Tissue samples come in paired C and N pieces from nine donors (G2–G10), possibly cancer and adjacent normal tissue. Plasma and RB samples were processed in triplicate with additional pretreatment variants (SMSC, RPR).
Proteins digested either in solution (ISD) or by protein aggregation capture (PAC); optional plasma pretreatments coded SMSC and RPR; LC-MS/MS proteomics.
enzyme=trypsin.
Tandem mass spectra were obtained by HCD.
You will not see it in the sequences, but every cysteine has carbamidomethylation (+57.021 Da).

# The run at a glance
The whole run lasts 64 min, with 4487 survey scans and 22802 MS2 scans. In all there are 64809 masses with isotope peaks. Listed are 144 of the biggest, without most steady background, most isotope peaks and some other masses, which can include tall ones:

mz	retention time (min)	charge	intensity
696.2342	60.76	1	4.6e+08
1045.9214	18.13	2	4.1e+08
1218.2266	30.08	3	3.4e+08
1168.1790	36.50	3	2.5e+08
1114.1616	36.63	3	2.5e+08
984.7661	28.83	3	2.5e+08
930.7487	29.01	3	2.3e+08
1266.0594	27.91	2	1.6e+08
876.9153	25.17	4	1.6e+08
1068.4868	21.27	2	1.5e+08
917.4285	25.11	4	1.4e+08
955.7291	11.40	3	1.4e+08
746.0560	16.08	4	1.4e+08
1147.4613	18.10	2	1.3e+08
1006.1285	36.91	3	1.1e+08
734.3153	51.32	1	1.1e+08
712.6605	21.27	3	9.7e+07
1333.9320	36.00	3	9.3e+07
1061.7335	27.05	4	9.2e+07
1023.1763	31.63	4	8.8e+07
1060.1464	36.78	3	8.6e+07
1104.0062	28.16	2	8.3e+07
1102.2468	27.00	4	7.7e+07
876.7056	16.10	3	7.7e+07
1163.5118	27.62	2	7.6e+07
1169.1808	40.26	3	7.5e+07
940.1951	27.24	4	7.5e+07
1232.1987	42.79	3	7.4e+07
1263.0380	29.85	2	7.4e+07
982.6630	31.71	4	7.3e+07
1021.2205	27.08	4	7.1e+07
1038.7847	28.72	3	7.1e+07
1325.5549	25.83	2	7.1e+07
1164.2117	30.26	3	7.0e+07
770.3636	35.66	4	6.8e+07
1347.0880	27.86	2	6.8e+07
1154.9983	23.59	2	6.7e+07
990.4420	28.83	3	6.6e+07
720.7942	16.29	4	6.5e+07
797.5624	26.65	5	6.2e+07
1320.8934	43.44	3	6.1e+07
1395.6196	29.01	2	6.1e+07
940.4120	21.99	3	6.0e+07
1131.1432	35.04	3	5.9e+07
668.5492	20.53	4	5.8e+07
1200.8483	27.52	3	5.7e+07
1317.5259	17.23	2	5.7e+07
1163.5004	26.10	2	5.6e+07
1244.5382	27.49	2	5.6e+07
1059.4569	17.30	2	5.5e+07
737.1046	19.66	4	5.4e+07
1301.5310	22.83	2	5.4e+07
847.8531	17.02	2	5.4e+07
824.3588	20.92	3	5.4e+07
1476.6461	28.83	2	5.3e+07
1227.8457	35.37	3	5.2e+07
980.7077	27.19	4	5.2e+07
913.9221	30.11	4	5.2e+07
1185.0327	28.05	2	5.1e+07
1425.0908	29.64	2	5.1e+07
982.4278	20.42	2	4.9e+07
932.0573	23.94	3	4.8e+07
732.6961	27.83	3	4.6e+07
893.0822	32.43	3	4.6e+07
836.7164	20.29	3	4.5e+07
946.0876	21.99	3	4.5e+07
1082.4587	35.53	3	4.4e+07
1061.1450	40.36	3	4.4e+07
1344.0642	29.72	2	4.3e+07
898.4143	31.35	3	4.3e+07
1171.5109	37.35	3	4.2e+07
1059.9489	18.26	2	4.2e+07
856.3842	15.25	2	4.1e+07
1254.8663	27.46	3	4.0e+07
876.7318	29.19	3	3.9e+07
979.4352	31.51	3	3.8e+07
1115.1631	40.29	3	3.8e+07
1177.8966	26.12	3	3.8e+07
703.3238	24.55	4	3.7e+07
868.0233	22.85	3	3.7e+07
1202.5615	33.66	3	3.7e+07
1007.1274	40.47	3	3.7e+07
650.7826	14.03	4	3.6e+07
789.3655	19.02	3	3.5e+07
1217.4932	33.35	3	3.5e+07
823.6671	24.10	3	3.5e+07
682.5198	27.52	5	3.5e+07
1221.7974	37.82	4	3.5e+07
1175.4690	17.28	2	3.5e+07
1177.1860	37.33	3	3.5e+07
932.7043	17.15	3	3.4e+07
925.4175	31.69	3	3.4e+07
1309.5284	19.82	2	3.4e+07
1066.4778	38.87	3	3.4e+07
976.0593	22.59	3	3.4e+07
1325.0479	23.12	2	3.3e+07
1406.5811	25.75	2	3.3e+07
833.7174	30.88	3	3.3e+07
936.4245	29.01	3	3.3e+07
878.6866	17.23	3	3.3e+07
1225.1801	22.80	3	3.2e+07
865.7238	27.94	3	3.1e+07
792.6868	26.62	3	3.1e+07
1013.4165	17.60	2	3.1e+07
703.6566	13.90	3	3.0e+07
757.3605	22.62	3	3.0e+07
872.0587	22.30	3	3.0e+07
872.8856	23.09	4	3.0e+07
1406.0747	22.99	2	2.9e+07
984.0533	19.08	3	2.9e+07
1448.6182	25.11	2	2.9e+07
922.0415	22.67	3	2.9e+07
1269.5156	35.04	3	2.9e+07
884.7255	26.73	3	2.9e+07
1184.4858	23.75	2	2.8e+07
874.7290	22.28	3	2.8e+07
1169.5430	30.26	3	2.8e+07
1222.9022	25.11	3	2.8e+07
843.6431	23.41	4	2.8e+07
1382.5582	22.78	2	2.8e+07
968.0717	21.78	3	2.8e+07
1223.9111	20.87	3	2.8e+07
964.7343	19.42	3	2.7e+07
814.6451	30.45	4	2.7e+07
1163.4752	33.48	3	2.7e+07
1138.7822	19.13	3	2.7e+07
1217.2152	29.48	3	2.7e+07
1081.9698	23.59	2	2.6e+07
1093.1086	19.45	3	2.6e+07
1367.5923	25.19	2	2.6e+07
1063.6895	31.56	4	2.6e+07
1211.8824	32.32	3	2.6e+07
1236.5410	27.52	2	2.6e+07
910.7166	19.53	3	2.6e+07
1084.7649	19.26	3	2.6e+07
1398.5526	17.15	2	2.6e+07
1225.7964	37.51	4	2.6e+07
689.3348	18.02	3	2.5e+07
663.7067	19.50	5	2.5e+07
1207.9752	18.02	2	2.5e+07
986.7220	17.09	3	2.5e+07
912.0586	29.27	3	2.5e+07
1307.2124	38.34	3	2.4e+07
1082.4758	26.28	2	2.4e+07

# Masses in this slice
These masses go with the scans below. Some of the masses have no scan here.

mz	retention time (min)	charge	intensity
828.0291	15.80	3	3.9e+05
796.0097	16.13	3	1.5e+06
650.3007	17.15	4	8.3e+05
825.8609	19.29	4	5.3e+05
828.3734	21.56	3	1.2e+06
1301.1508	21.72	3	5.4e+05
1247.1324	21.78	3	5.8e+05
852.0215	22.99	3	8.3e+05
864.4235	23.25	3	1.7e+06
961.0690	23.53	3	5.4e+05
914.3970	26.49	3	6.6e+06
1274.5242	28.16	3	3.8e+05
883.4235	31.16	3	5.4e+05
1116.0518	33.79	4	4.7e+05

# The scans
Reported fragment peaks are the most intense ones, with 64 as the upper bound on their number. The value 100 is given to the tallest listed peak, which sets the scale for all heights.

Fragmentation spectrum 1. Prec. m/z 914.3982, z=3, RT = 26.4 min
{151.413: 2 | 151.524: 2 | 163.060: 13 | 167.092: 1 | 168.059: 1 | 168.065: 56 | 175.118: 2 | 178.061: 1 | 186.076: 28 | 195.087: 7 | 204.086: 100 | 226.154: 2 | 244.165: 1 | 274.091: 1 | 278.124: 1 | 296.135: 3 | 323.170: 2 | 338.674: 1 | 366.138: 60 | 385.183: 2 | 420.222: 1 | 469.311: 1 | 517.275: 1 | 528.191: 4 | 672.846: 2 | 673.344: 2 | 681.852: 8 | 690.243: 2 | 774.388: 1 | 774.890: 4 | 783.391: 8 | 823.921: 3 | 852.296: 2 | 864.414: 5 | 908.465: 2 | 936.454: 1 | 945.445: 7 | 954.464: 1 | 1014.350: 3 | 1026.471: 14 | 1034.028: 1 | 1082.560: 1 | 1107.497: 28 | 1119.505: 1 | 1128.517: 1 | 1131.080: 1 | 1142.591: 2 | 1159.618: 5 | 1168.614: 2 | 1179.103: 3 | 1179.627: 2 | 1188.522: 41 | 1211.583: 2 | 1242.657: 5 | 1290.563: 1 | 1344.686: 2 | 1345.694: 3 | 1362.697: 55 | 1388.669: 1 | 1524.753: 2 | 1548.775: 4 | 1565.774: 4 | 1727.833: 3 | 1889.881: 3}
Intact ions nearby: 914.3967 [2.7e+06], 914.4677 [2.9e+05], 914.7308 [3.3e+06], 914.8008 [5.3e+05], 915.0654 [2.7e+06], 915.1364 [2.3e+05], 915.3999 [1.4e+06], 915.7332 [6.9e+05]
Matches:
1. GHTLTLN[Glycan:HexNAc3Hex6]FTR (confidence 0.90)
Peak labels: HexNAc oxonium (204.086), HexHexNAc oxonium (366.138), HexNAc-2H2O oxonium (168.065), Y1 (1362.697), HexNAc-H2O oxonium (186.076), Y5^2 (1026.471), Y2^2 (783.391), Y1^2 (681.852), b2 (195.087), Y4^2 (945.445), Y3^2 (864.414), Y0 (1159.618), Hex2HexNAc oxonium (528.191), Y2 (1565.774), b3 (296.135), Y4 (1889.881), Y3 (1727.833), y1 (175.118), a2 (167.092), b3-H2O (278.124)

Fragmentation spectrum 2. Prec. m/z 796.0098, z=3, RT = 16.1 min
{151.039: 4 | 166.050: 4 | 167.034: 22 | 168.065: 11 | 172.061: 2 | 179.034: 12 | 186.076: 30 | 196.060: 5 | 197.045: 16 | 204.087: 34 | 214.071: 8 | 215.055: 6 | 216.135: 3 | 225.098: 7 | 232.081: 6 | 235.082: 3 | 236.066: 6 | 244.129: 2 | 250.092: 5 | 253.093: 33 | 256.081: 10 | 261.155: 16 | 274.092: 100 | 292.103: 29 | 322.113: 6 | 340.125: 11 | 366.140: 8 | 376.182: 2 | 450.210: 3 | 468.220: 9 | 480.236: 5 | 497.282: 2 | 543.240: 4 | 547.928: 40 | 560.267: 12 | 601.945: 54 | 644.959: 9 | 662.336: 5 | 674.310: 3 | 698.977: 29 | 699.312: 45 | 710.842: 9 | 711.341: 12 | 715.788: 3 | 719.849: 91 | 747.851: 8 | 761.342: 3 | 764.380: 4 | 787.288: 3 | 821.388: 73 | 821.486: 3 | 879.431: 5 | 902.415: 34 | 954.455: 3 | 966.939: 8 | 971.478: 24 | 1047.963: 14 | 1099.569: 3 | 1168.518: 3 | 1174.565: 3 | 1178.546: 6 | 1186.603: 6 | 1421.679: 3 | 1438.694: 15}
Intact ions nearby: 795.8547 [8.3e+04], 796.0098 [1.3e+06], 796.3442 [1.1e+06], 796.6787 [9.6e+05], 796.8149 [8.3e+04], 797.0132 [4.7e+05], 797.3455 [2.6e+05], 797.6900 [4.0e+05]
Matches:
1. DHSKPISNPSDNK with O-linked sugar of composition HexNAc1Hex1NeuAc2 (+947.323 Da) (unlocalised) (confidence 0.90)
Peak labels: NeuAc-H2O oxonium (274.092), Y0^2 (719.849), Y1^2 (821.388), Y1^3 (547.928), HexNAc oxonium (204.087), b2 (253.093), HexNAc-H2O oxonium (186.076), NeuAc oxonium (292.103), y9 (971.478), y2 (261.155), Y0 (1438.694), y5 (560.267), b3 (340.125), HexNAc-2H2O oxonium (168.065), b4 (468.220), HexHexNAc oxonium (366.140), a2 (225.098), y11 (1186.603), b11 (1178.546), b3-H2O (322.113), b8 (879.431), y12^2 (662.336), b9-NH3^2 (480.236), y5-NH3 (543.240), b4-H2O (450.210), int. SK (216.135), y7 (761.342), y10 (1099.569), y9-NH3 (954.455), b2-H2O (235.082), y6 (674.310), y3 (376.182), y2-NH3 (244.129)

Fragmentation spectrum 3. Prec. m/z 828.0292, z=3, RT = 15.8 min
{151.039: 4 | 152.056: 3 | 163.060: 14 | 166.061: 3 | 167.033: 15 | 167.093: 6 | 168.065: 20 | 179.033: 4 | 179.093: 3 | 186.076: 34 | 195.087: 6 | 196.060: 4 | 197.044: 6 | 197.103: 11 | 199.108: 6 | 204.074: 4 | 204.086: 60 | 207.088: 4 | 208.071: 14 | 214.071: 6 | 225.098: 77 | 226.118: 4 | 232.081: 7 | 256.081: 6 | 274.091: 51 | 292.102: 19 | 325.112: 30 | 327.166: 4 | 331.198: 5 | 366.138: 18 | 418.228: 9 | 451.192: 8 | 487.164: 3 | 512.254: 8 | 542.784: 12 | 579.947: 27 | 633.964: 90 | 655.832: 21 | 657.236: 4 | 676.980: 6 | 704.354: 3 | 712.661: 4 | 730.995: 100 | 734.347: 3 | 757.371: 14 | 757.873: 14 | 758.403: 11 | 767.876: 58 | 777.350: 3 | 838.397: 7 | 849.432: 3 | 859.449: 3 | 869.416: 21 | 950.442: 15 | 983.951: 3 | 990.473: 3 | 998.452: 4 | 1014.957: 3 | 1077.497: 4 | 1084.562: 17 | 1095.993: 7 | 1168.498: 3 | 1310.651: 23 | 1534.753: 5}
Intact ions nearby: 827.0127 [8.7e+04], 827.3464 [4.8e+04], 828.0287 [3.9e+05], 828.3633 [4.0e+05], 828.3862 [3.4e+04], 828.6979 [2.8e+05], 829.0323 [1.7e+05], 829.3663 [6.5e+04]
Matches:
1. SHPEPQTPKDSPSK + O-linked sugar of composition HexNAc1Hex1NeuAc2 (+947.323 Da) (site open) (confidence 0.90)
Peak labels: b2 (225.098), HexNAc oxonium (204.086), Y0^2 (767.876), NeuAc-H2O oxonium (274.091), HexNAc-H2O oxonium (186.076), Y1^3 (579.947), y12 (1310.651), Y1^2 (869.416), y12^2 (655.832), HexNAc-2H2O oxonium (168.065), NeuAc oxonium (292.102), HexHexNAc oxonium (366.138), y10 (1084.562), y10^2 (542.784), y7 (758.403), a2 (197.103), y4 (418.228), b4 (451.192), Y0^3 (512.254), int. TP (199.108), Y0 (1534.753), y3 (331.198), b2-H2O (207.088), int. PQ (226.118), HexHexNAcNeuAc oxonium (657.236), int. PQT (327.166), y8 (859.449), b7 (777.350)

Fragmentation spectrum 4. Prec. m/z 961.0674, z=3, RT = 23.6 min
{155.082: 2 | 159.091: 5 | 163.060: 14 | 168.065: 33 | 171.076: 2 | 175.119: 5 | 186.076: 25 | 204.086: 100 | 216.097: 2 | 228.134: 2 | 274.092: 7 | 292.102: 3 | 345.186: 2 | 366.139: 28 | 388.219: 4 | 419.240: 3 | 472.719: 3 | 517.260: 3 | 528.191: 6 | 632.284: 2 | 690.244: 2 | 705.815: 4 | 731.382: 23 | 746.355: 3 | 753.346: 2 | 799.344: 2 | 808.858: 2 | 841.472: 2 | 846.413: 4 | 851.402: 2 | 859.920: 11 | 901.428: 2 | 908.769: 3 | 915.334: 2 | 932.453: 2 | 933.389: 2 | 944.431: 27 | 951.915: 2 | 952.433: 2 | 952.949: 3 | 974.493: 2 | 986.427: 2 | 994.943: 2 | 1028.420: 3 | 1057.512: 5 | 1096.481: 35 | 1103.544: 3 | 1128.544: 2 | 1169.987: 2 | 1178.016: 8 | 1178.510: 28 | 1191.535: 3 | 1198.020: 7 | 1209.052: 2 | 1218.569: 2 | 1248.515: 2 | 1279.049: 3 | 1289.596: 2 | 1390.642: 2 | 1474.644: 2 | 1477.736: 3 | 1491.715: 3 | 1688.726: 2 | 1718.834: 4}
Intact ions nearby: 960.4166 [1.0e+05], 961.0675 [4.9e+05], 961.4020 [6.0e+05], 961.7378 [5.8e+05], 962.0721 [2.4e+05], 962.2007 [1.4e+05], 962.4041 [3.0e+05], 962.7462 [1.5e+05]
Matches:
1. WNNTGCQALPSQDEGPSK plus an N-glycan near 892 Da; its composition is open (confidence 0.90)
Peak labels: HexNAc oxonium (204.086), Y1^2 (1096.481), HexNAc-2H2O oxonium (168.065), HexHexNAc oxonium (366.139), y9 (944.431), HexNAc-H2O oxonium (186.076), Y2^2 (1198.020), Hex2HexNAc oxonium (528.191), immonium W (159.091), y10 (1057.512), y4 (388.219), y9^2 (472.719), Y3^2 (1279.049), y5 (517.260), b9-NH3 (1028.420), y11 (1128.544), Y0^2 (994.943), b8-NH3 (915.334), y6 (632.284), int. GP (155.082), int. NT (216.097), y16 (1688.726)

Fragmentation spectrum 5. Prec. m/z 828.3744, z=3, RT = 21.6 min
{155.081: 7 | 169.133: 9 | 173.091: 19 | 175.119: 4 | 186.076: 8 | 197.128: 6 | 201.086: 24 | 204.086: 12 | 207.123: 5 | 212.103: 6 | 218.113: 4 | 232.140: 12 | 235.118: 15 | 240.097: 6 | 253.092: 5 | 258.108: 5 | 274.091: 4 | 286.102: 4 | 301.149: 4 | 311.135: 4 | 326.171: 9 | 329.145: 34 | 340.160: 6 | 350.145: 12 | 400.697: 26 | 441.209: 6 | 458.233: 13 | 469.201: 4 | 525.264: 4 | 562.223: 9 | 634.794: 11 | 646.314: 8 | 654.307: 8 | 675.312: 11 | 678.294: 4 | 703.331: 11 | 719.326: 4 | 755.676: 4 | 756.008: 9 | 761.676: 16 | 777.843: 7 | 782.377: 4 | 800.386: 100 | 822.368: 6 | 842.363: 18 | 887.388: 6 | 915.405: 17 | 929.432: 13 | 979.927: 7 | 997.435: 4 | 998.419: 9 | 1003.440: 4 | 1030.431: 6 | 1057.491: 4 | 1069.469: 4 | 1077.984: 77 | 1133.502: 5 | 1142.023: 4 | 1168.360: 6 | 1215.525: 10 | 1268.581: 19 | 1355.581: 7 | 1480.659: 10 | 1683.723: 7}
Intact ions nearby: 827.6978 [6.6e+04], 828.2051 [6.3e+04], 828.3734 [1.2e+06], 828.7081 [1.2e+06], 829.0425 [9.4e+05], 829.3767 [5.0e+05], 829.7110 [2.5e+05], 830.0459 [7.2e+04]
Matches:
1. AEQPVEPHDPDPNQEPGSTPEGR (confidence 0.99)
Peak labels: y8 (800.386), y20^2 (1077.984), b3 (329.145), y8^2 (400.697), b2 (201.086), y12 (1268.581), a2 (173.091), b15^2 (842.363), y17^2 (915.405), y21^3 (761.676), int. PH (235.118), y4 (458.233), y9 (929.432), y2 (232.140), int. PHD (350.145), y12^2 (634.794), y7 (703.331), int. PVEPHD (675.312), y14 (1480.659), b11 (1215.525), int. PV-CO (169.133), int. PVE (326.171), int. PHDPD (562.223), b6 (654.307), y6 (646.314), b14^2 (777.843), int. PG (155.081), y18^2 (979.927), b15 (1683.723), y4-NH3 (441.209), int. PN (212.103), int. PNQ (340.160), prec-H2O^3 (822.368), int. EQ-H2O (240.097), int. PV (197.128), int. PH-CO (207.123), int. EQ (258.108), int. HD (253.092), y21-NH3^2 (1133.502), y10 (1057.491), y1 (175.119), b9 (1003.440), y20-NH3^2 (1069.469), b3-H2O (311.135), b5 (525.264), y21^2 (1142.023), a3 (301.149), y8-H2O (782.377), int. PNQE (469.201)

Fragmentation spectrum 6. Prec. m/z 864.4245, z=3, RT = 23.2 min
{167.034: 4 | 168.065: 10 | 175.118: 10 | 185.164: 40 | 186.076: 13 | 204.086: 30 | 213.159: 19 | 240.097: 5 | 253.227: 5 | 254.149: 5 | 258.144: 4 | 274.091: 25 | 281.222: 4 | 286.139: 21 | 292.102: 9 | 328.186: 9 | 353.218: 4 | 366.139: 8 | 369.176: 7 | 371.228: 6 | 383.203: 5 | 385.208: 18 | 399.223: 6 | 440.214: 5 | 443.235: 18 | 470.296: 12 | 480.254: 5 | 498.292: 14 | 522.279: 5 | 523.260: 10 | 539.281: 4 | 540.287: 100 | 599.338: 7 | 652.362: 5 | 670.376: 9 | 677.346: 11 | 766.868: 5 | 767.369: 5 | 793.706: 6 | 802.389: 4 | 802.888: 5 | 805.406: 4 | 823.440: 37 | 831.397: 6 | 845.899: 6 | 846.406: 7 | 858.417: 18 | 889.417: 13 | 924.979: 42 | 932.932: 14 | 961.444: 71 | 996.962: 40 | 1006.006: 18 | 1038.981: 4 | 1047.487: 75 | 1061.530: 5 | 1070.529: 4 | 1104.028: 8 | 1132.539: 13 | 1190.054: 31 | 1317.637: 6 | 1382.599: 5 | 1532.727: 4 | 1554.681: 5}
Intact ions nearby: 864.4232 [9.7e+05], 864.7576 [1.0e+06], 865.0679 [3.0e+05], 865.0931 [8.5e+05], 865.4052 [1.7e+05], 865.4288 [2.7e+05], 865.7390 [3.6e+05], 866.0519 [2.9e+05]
Matches:
1. VLDGLTAGSSSASQQQQQQHPPGNR (confidence 0.99)
Peak labels: y5 (540.287), y20^2 (1047.487), y18^2 (961.444), a2 (185.164), y19^2 (996.962), y23^2 (1190.054), int. LDG (286.139), b2 (213.159), y4 (443.235), prec-H2O^3 (858.417), b4 (385.208), b5 (498.292), y17^2 (932.932), y22^2 (1132.539), y16^2 (889.417), a5 (470.296), y6 (677.346), y5-NH3 (523.260), y1 (175.118), b7 (670.376), b3 (328.186), y21^2 (1104.028), y15^2 13C (846.406), b6 (599.338), y15^2 (845.899), y23^3 (793.706), int. LDGL (399.223), y24^3 (831.397), y11 (1317.637), y9 (1061.530), y13^2 13C (767.369), b7-H2O (652.362), y14^2 13C (802.888), y13^2 (766.868), y13 (1532.727), y20-NH3^2 (1038.981), y14^2 (802.389), y7 (805.406)

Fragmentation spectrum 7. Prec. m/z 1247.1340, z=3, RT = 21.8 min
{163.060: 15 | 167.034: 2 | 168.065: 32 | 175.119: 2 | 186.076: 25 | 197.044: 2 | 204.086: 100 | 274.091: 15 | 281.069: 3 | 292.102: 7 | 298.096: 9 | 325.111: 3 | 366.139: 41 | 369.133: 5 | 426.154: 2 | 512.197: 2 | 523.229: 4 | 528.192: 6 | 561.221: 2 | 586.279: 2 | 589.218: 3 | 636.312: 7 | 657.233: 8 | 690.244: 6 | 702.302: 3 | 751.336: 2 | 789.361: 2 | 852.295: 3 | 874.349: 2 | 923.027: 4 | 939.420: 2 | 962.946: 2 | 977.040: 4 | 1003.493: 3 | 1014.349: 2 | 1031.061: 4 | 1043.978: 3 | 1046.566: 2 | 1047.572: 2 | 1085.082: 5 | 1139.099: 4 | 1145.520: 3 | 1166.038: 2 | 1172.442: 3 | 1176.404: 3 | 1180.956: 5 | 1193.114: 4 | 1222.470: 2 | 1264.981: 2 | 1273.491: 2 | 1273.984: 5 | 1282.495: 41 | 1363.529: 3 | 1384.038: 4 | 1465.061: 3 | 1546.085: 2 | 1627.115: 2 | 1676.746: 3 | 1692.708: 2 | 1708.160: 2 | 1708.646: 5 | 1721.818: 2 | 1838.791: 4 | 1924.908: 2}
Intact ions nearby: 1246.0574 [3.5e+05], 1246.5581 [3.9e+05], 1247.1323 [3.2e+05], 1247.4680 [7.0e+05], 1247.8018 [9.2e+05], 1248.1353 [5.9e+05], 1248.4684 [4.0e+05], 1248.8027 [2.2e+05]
Matches:
1. CHAGYIGDNCNCSTDISTCR carrying about 1378 Da of N-glycan of unsettled composition (confidence 0.90)
Peak labels: HexNAc oxonium (204.086), HexHexNAc oxonium (366.139), Y1^2 (1282.495), HexNAc-2H2O oxonium (168.065), HexNAc-H2O oxonium (186.076), b2 (298.096), y5 (636.312), Hex2HexNAc oxonium (528.192), Y5^3 (1085.082), Y0^2 (1180.956), b3 (369.133), Y3^3 (977.040), Y2^3 (923.027), y4 (523.229), Y2^2 (1384.038), Y4^3 (1031.061), b5 (589.218), Y3^2 (1465.061), b6 (702.302), b4 (426.154), Y5^2 (1627.115), y1 (175.119), Y4^2 (1546.085), b8 (874.349), a5 (561.221), y6 (751.336), y8 (939.420)

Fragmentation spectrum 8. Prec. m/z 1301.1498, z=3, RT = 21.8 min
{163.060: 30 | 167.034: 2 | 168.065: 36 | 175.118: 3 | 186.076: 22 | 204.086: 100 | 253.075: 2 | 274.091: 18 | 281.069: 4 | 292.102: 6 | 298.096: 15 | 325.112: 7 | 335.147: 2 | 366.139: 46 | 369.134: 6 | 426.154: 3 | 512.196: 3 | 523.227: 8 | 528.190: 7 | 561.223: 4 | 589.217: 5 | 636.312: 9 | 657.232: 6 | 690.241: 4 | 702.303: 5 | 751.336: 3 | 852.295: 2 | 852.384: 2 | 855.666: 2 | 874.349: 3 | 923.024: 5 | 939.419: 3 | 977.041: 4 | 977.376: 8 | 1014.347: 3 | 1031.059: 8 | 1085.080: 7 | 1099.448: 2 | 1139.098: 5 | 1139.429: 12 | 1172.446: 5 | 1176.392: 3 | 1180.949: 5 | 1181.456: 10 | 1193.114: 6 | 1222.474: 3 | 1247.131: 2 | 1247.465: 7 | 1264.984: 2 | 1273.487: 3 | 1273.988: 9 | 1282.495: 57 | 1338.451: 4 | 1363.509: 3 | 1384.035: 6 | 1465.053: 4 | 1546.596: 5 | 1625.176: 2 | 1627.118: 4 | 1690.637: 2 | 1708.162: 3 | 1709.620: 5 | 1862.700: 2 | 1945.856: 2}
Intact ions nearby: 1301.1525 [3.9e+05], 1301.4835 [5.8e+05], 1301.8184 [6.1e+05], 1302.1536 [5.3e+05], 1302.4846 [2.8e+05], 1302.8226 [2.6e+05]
Matches:
1. CHAGYIGDNCNCSTDISTCR carrying about 1541 Da of N-glycan of unsettled composition (confidence 0.90)
Peak labels: HexNAc oxonium (204.086), Y1^2 (1282.495), HexHexNAc oxonium (366.139), HexNAc-2H2O oxonium (168.065), HexNAc-H2O oxonium (186.076), b2 (298.096), Y0^2 13C (1181.456), y5 (636.312), Y3^3 13C (977.376), y4 (523.227), Y4^3 (1031.059), Y5^3 (1085.080), Hex2HexNAc oxonium (528.190), Y2^2 (1384.035), b3 (369.134), Y0^2 (1180.949), b5 (589.217), b6 (702.303), Y2^3 (923.024), Y5^2 (1627.118), a5 (561.223), Y3^2 (1465.053), Y3^3 (977.041), y8 (939.419), y1 (175.118), b4 (426.154), y6 (751.336), b8 (874.349), y9 (1099.448), y7 (852.384), y2 (335.147)

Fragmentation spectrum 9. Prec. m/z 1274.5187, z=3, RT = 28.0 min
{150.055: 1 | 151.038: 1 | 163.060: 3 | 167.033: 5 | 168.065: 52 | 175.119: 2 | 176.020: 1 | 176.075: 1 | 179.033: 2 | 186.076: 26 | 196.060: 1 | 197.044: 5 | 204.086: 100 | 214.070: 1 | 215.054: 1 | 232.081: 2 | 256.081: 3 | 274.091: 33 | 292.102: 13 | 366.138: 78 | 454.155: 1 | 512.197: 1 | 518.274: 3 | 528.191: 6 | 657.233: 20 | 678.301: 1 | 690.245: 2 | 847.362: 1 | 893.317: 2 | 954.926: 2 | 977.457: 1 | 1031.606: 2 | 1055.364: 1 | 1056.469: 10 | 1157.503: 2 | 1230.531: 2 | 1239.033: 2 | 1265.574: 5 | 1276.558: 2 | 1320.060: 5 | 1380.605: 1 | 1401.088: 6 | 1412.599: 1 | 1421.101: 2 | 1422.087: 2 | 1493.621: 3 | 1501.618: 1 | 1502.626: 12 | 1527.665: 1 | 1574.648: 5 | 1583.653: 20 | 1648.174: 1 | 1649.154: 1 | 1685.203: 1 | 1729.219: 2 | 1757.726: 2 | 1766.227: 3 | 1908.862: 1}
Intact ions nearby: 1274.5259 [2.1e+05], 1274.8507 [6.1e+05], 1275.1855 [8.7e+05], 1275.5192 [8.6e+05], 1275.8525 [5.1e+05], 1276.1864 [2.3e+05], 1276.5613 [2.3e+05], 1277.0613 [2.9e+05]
Matches: none found

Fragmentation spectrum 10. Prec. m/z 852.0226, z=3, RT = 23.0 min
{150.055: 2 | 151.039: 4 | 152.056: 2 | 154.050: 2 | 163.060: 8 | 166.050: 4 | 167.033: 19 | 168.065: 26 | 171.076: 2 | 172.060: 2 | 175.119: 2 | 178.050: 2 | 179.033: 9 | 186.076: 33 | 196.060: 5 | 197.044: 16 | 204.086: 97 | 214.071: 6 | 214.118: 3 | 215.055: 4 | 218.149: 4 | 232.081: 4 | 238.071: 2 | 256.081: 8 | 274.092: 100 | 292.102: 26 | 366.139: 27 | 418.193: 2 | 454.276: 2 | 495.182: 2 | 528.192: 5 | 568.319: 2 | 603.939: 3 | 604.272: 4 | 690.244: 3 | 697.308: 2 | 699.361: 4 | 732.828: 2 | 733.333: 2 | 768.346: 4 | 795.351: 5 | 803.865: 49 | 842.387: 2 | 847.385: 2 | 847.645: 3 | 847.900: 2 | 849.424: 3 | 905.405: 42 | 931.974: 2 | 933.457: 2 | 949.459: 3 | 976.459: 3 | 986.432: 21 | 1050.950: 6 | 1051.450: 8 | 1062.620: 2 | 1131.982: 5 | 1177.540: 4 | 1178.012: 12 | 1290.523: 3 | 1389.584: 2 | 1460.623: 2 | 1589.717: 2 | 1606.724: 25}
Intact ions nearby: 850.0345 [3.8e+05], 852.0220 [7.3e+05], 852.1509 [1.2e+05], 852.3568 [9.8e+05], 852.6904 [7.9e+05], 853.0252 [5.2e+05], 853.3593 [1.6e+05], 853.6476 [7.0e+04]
Matches:
1. AAASESNNYMNHVAK plus O-linked sugar of composition HexNAc1Hex1NeuAc2 (+947.323 Da), site not determined (confidence 0.90)
Peak labels: NeuAc-H2O oxonium (274.092), HexNAc oxonium (204.086), Y0^2 (803.865), Y1^2 (905.405), HexNAc-H2O oxonium (186.076), HexHexNAc oxonium (366.139), NeuAc oxonium (292.102), HexNAc-2H2O oxonium (168.065), Y0 (1606.724), Y1^3 13C (604.272), y2 (218.149), y10 (1177.540), y14^2 (768.346), y6 (699.361), Y1^3 (603.939), y8 (976.459), b3 (214.118), b12 (1290.523), y12^2 (697.308), b13 (1389.584), y5 (568.319), y13^2 13C (733.333), y4 (454.276), y13^2 (732.828), b14 (1460.623)

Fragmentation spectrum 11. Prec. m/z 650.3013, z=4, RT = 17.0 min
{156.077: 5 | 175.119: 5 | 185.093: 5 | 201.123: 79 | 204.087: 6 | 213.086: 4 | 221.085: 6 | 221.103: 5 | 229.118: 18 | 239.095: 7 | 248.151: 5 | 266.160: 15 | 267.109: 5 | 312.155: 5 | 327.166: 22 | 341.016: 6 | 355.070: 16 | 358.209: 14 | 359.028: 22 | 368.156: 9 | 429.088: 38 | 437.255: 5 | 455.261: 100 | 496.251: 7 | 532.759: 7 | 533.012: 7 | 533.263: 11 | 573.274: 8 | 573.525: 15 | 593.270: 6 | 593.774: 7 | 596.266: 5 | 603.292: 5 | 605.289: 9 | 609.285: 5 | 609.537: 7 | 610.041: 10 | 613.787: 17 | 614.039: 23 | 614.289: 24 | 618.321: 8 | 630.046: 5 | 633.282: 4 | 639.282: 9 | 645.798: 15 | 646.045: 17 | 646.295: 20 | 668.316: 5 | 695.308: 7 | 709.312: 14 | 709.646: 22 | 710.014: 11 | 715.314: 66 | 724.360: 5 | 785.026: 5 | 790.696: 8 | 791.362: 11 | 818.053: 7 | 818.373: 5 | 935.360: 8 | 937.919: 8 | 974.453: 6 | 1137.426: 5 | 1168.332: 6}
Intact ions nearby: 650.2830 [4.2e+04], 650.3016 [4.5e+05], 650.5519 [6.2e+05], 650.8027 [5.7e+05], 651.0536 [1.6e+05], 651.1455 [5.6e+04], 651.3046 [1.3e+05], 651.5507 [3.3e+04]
Matches:
1. DLTEHKPSVSN[Deamidated]HTQDHSNDPPNK (confidence 0.75)
Peak labels: y4 (455.261), a2 (201.123), b19^3 (715.314), prec-NH3^4 13C (646.295), b2 (229.118), prec-NH3^4 (646.045), int. HK (266.160), prec-H2O^4 (645.798), y3 (358.209), b11^2 (605.289), int. TEH (368.156), y21^3 (790.696), y17^2 (937.919), int. TEHK (496.251), y12^2 (695.308), y16^3 (593.270), int. PS (185.093), int. EH (267.109), b6 (724.360), b3-H2O (312.155), y18^3 (668.316), b5 (596.266), int. DP (213.086)

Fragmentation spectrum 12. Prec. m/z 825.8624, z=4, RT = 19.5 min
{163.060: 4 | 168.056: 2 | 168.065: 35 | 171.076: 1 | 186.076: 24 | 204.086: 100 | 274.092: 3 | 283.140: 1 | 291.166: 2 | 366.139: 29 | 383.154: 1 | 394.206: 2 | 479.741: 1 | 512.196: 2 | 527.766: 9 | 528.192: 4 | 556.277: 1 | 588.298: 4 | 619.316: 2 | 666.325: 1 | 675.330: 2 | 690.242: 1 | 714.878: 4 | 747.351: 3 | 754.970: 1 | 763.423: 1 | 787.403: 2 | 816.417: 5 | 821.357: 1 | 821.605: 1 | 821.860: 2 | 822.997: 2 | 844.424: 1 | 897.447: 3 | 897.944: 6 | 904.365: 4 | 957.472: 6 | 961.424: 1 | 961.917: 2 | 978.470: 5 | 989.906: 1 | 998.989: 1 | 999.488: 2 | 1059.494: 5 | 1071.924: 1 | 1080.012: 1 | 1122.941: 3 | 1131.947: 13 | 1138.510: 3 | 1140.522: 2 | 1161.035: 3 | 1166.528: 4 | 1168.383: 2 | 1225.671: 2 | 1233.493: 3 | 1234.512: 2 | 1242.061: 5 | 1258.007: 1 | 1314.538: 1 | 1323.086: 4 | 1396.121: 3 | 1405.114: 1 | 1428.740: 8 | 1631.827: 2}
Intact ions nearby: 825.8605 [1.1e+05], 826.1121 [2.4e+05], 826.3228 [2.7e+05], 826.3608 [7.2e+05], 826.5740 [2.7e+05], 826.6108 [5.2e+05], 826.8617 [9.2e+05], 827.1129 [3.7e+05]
Matches:
1. GPAGP[Oxidation]P[Oxidation]GGP[Oxidation]GDKGDP[Oxidation]GEDGQP[Oxidation]GPDGPP[Oxidation]GPAGTTGQR (confidence 0.20)
2. GP[Oxidation]AGPP[Oxidation]GGP[Oxidation]GDKGDP[Oxidation]GEDGQP[Oxidation]GPDGPP[Oxidation]GPAGTTGQR (confidence 0.10)
These differ only in where the modification sits.
Peak labels for the leading candidate: y11^2 (527.766), y10 (957.472), b20^2 (904.365), y16^2 (747.351), y8 (787.403), y6 (619.316), prec-NH3^4 13C (821.860), y20^2 (961.917), y8^2 (394.206), prec-NH3^4 (821.605), y12^2 (556.277), y9 (844.424), prec-H2O^4 (821.357), b4 (283.140)

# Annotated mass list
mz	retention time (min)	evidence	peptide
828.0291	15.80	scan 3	SHPEPQTPKDSPSK and O-linked sugar of composition HexNAc1Hex1NeuAc2 (+947.323 Da), position not fixed by the fragments
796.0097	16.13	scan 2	DHSKPISNPSDNK plus O-linked sugar of composition HexNAc1Hex1NeuAc2 (+947.323 Da), site not determined
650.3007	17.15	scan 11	DLTEHKPSVSN[Deamidated]HTQDHSNDPPNK (uncertain)
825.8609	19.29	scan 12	GPAGP[Oxidation]P[Oxidation]GGP[Oxidation]GDKGDP[Oxidation]GEDGQP[Oxidation]GPDGPP[Oxidation]GPAGTTGQR (only a guess)
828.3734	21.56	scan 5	AEQPVEPHDPDPNQEPGSTPEGR
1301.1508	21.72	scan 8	CHAGYIGDNCNCSTDISTCR with an N-glycan of about 1541 Da, composition not settled
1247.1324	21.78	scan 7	CHAGYIGDNCNCSTDISTCR, glycosylated (about 1378 Da of glycan, composition uncertain)
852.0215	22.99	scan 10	AAASESNNYMNHVAK with O-linked sugar of composition HexNAc1Hex1NeuAc2 (+947.323 Da) (unlocalised)
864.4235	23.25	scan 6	VLDGLTAGSSSASQQQQQQHPPGNR
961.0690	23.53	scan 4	WNNTGCQALPSQDEGPSK plus an N-glycan near 892 Da; its composition is open
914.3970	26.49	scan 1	GHTLTLN[Glycan:HexNAc3Hex6]FTR
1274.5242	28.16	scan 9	unknown
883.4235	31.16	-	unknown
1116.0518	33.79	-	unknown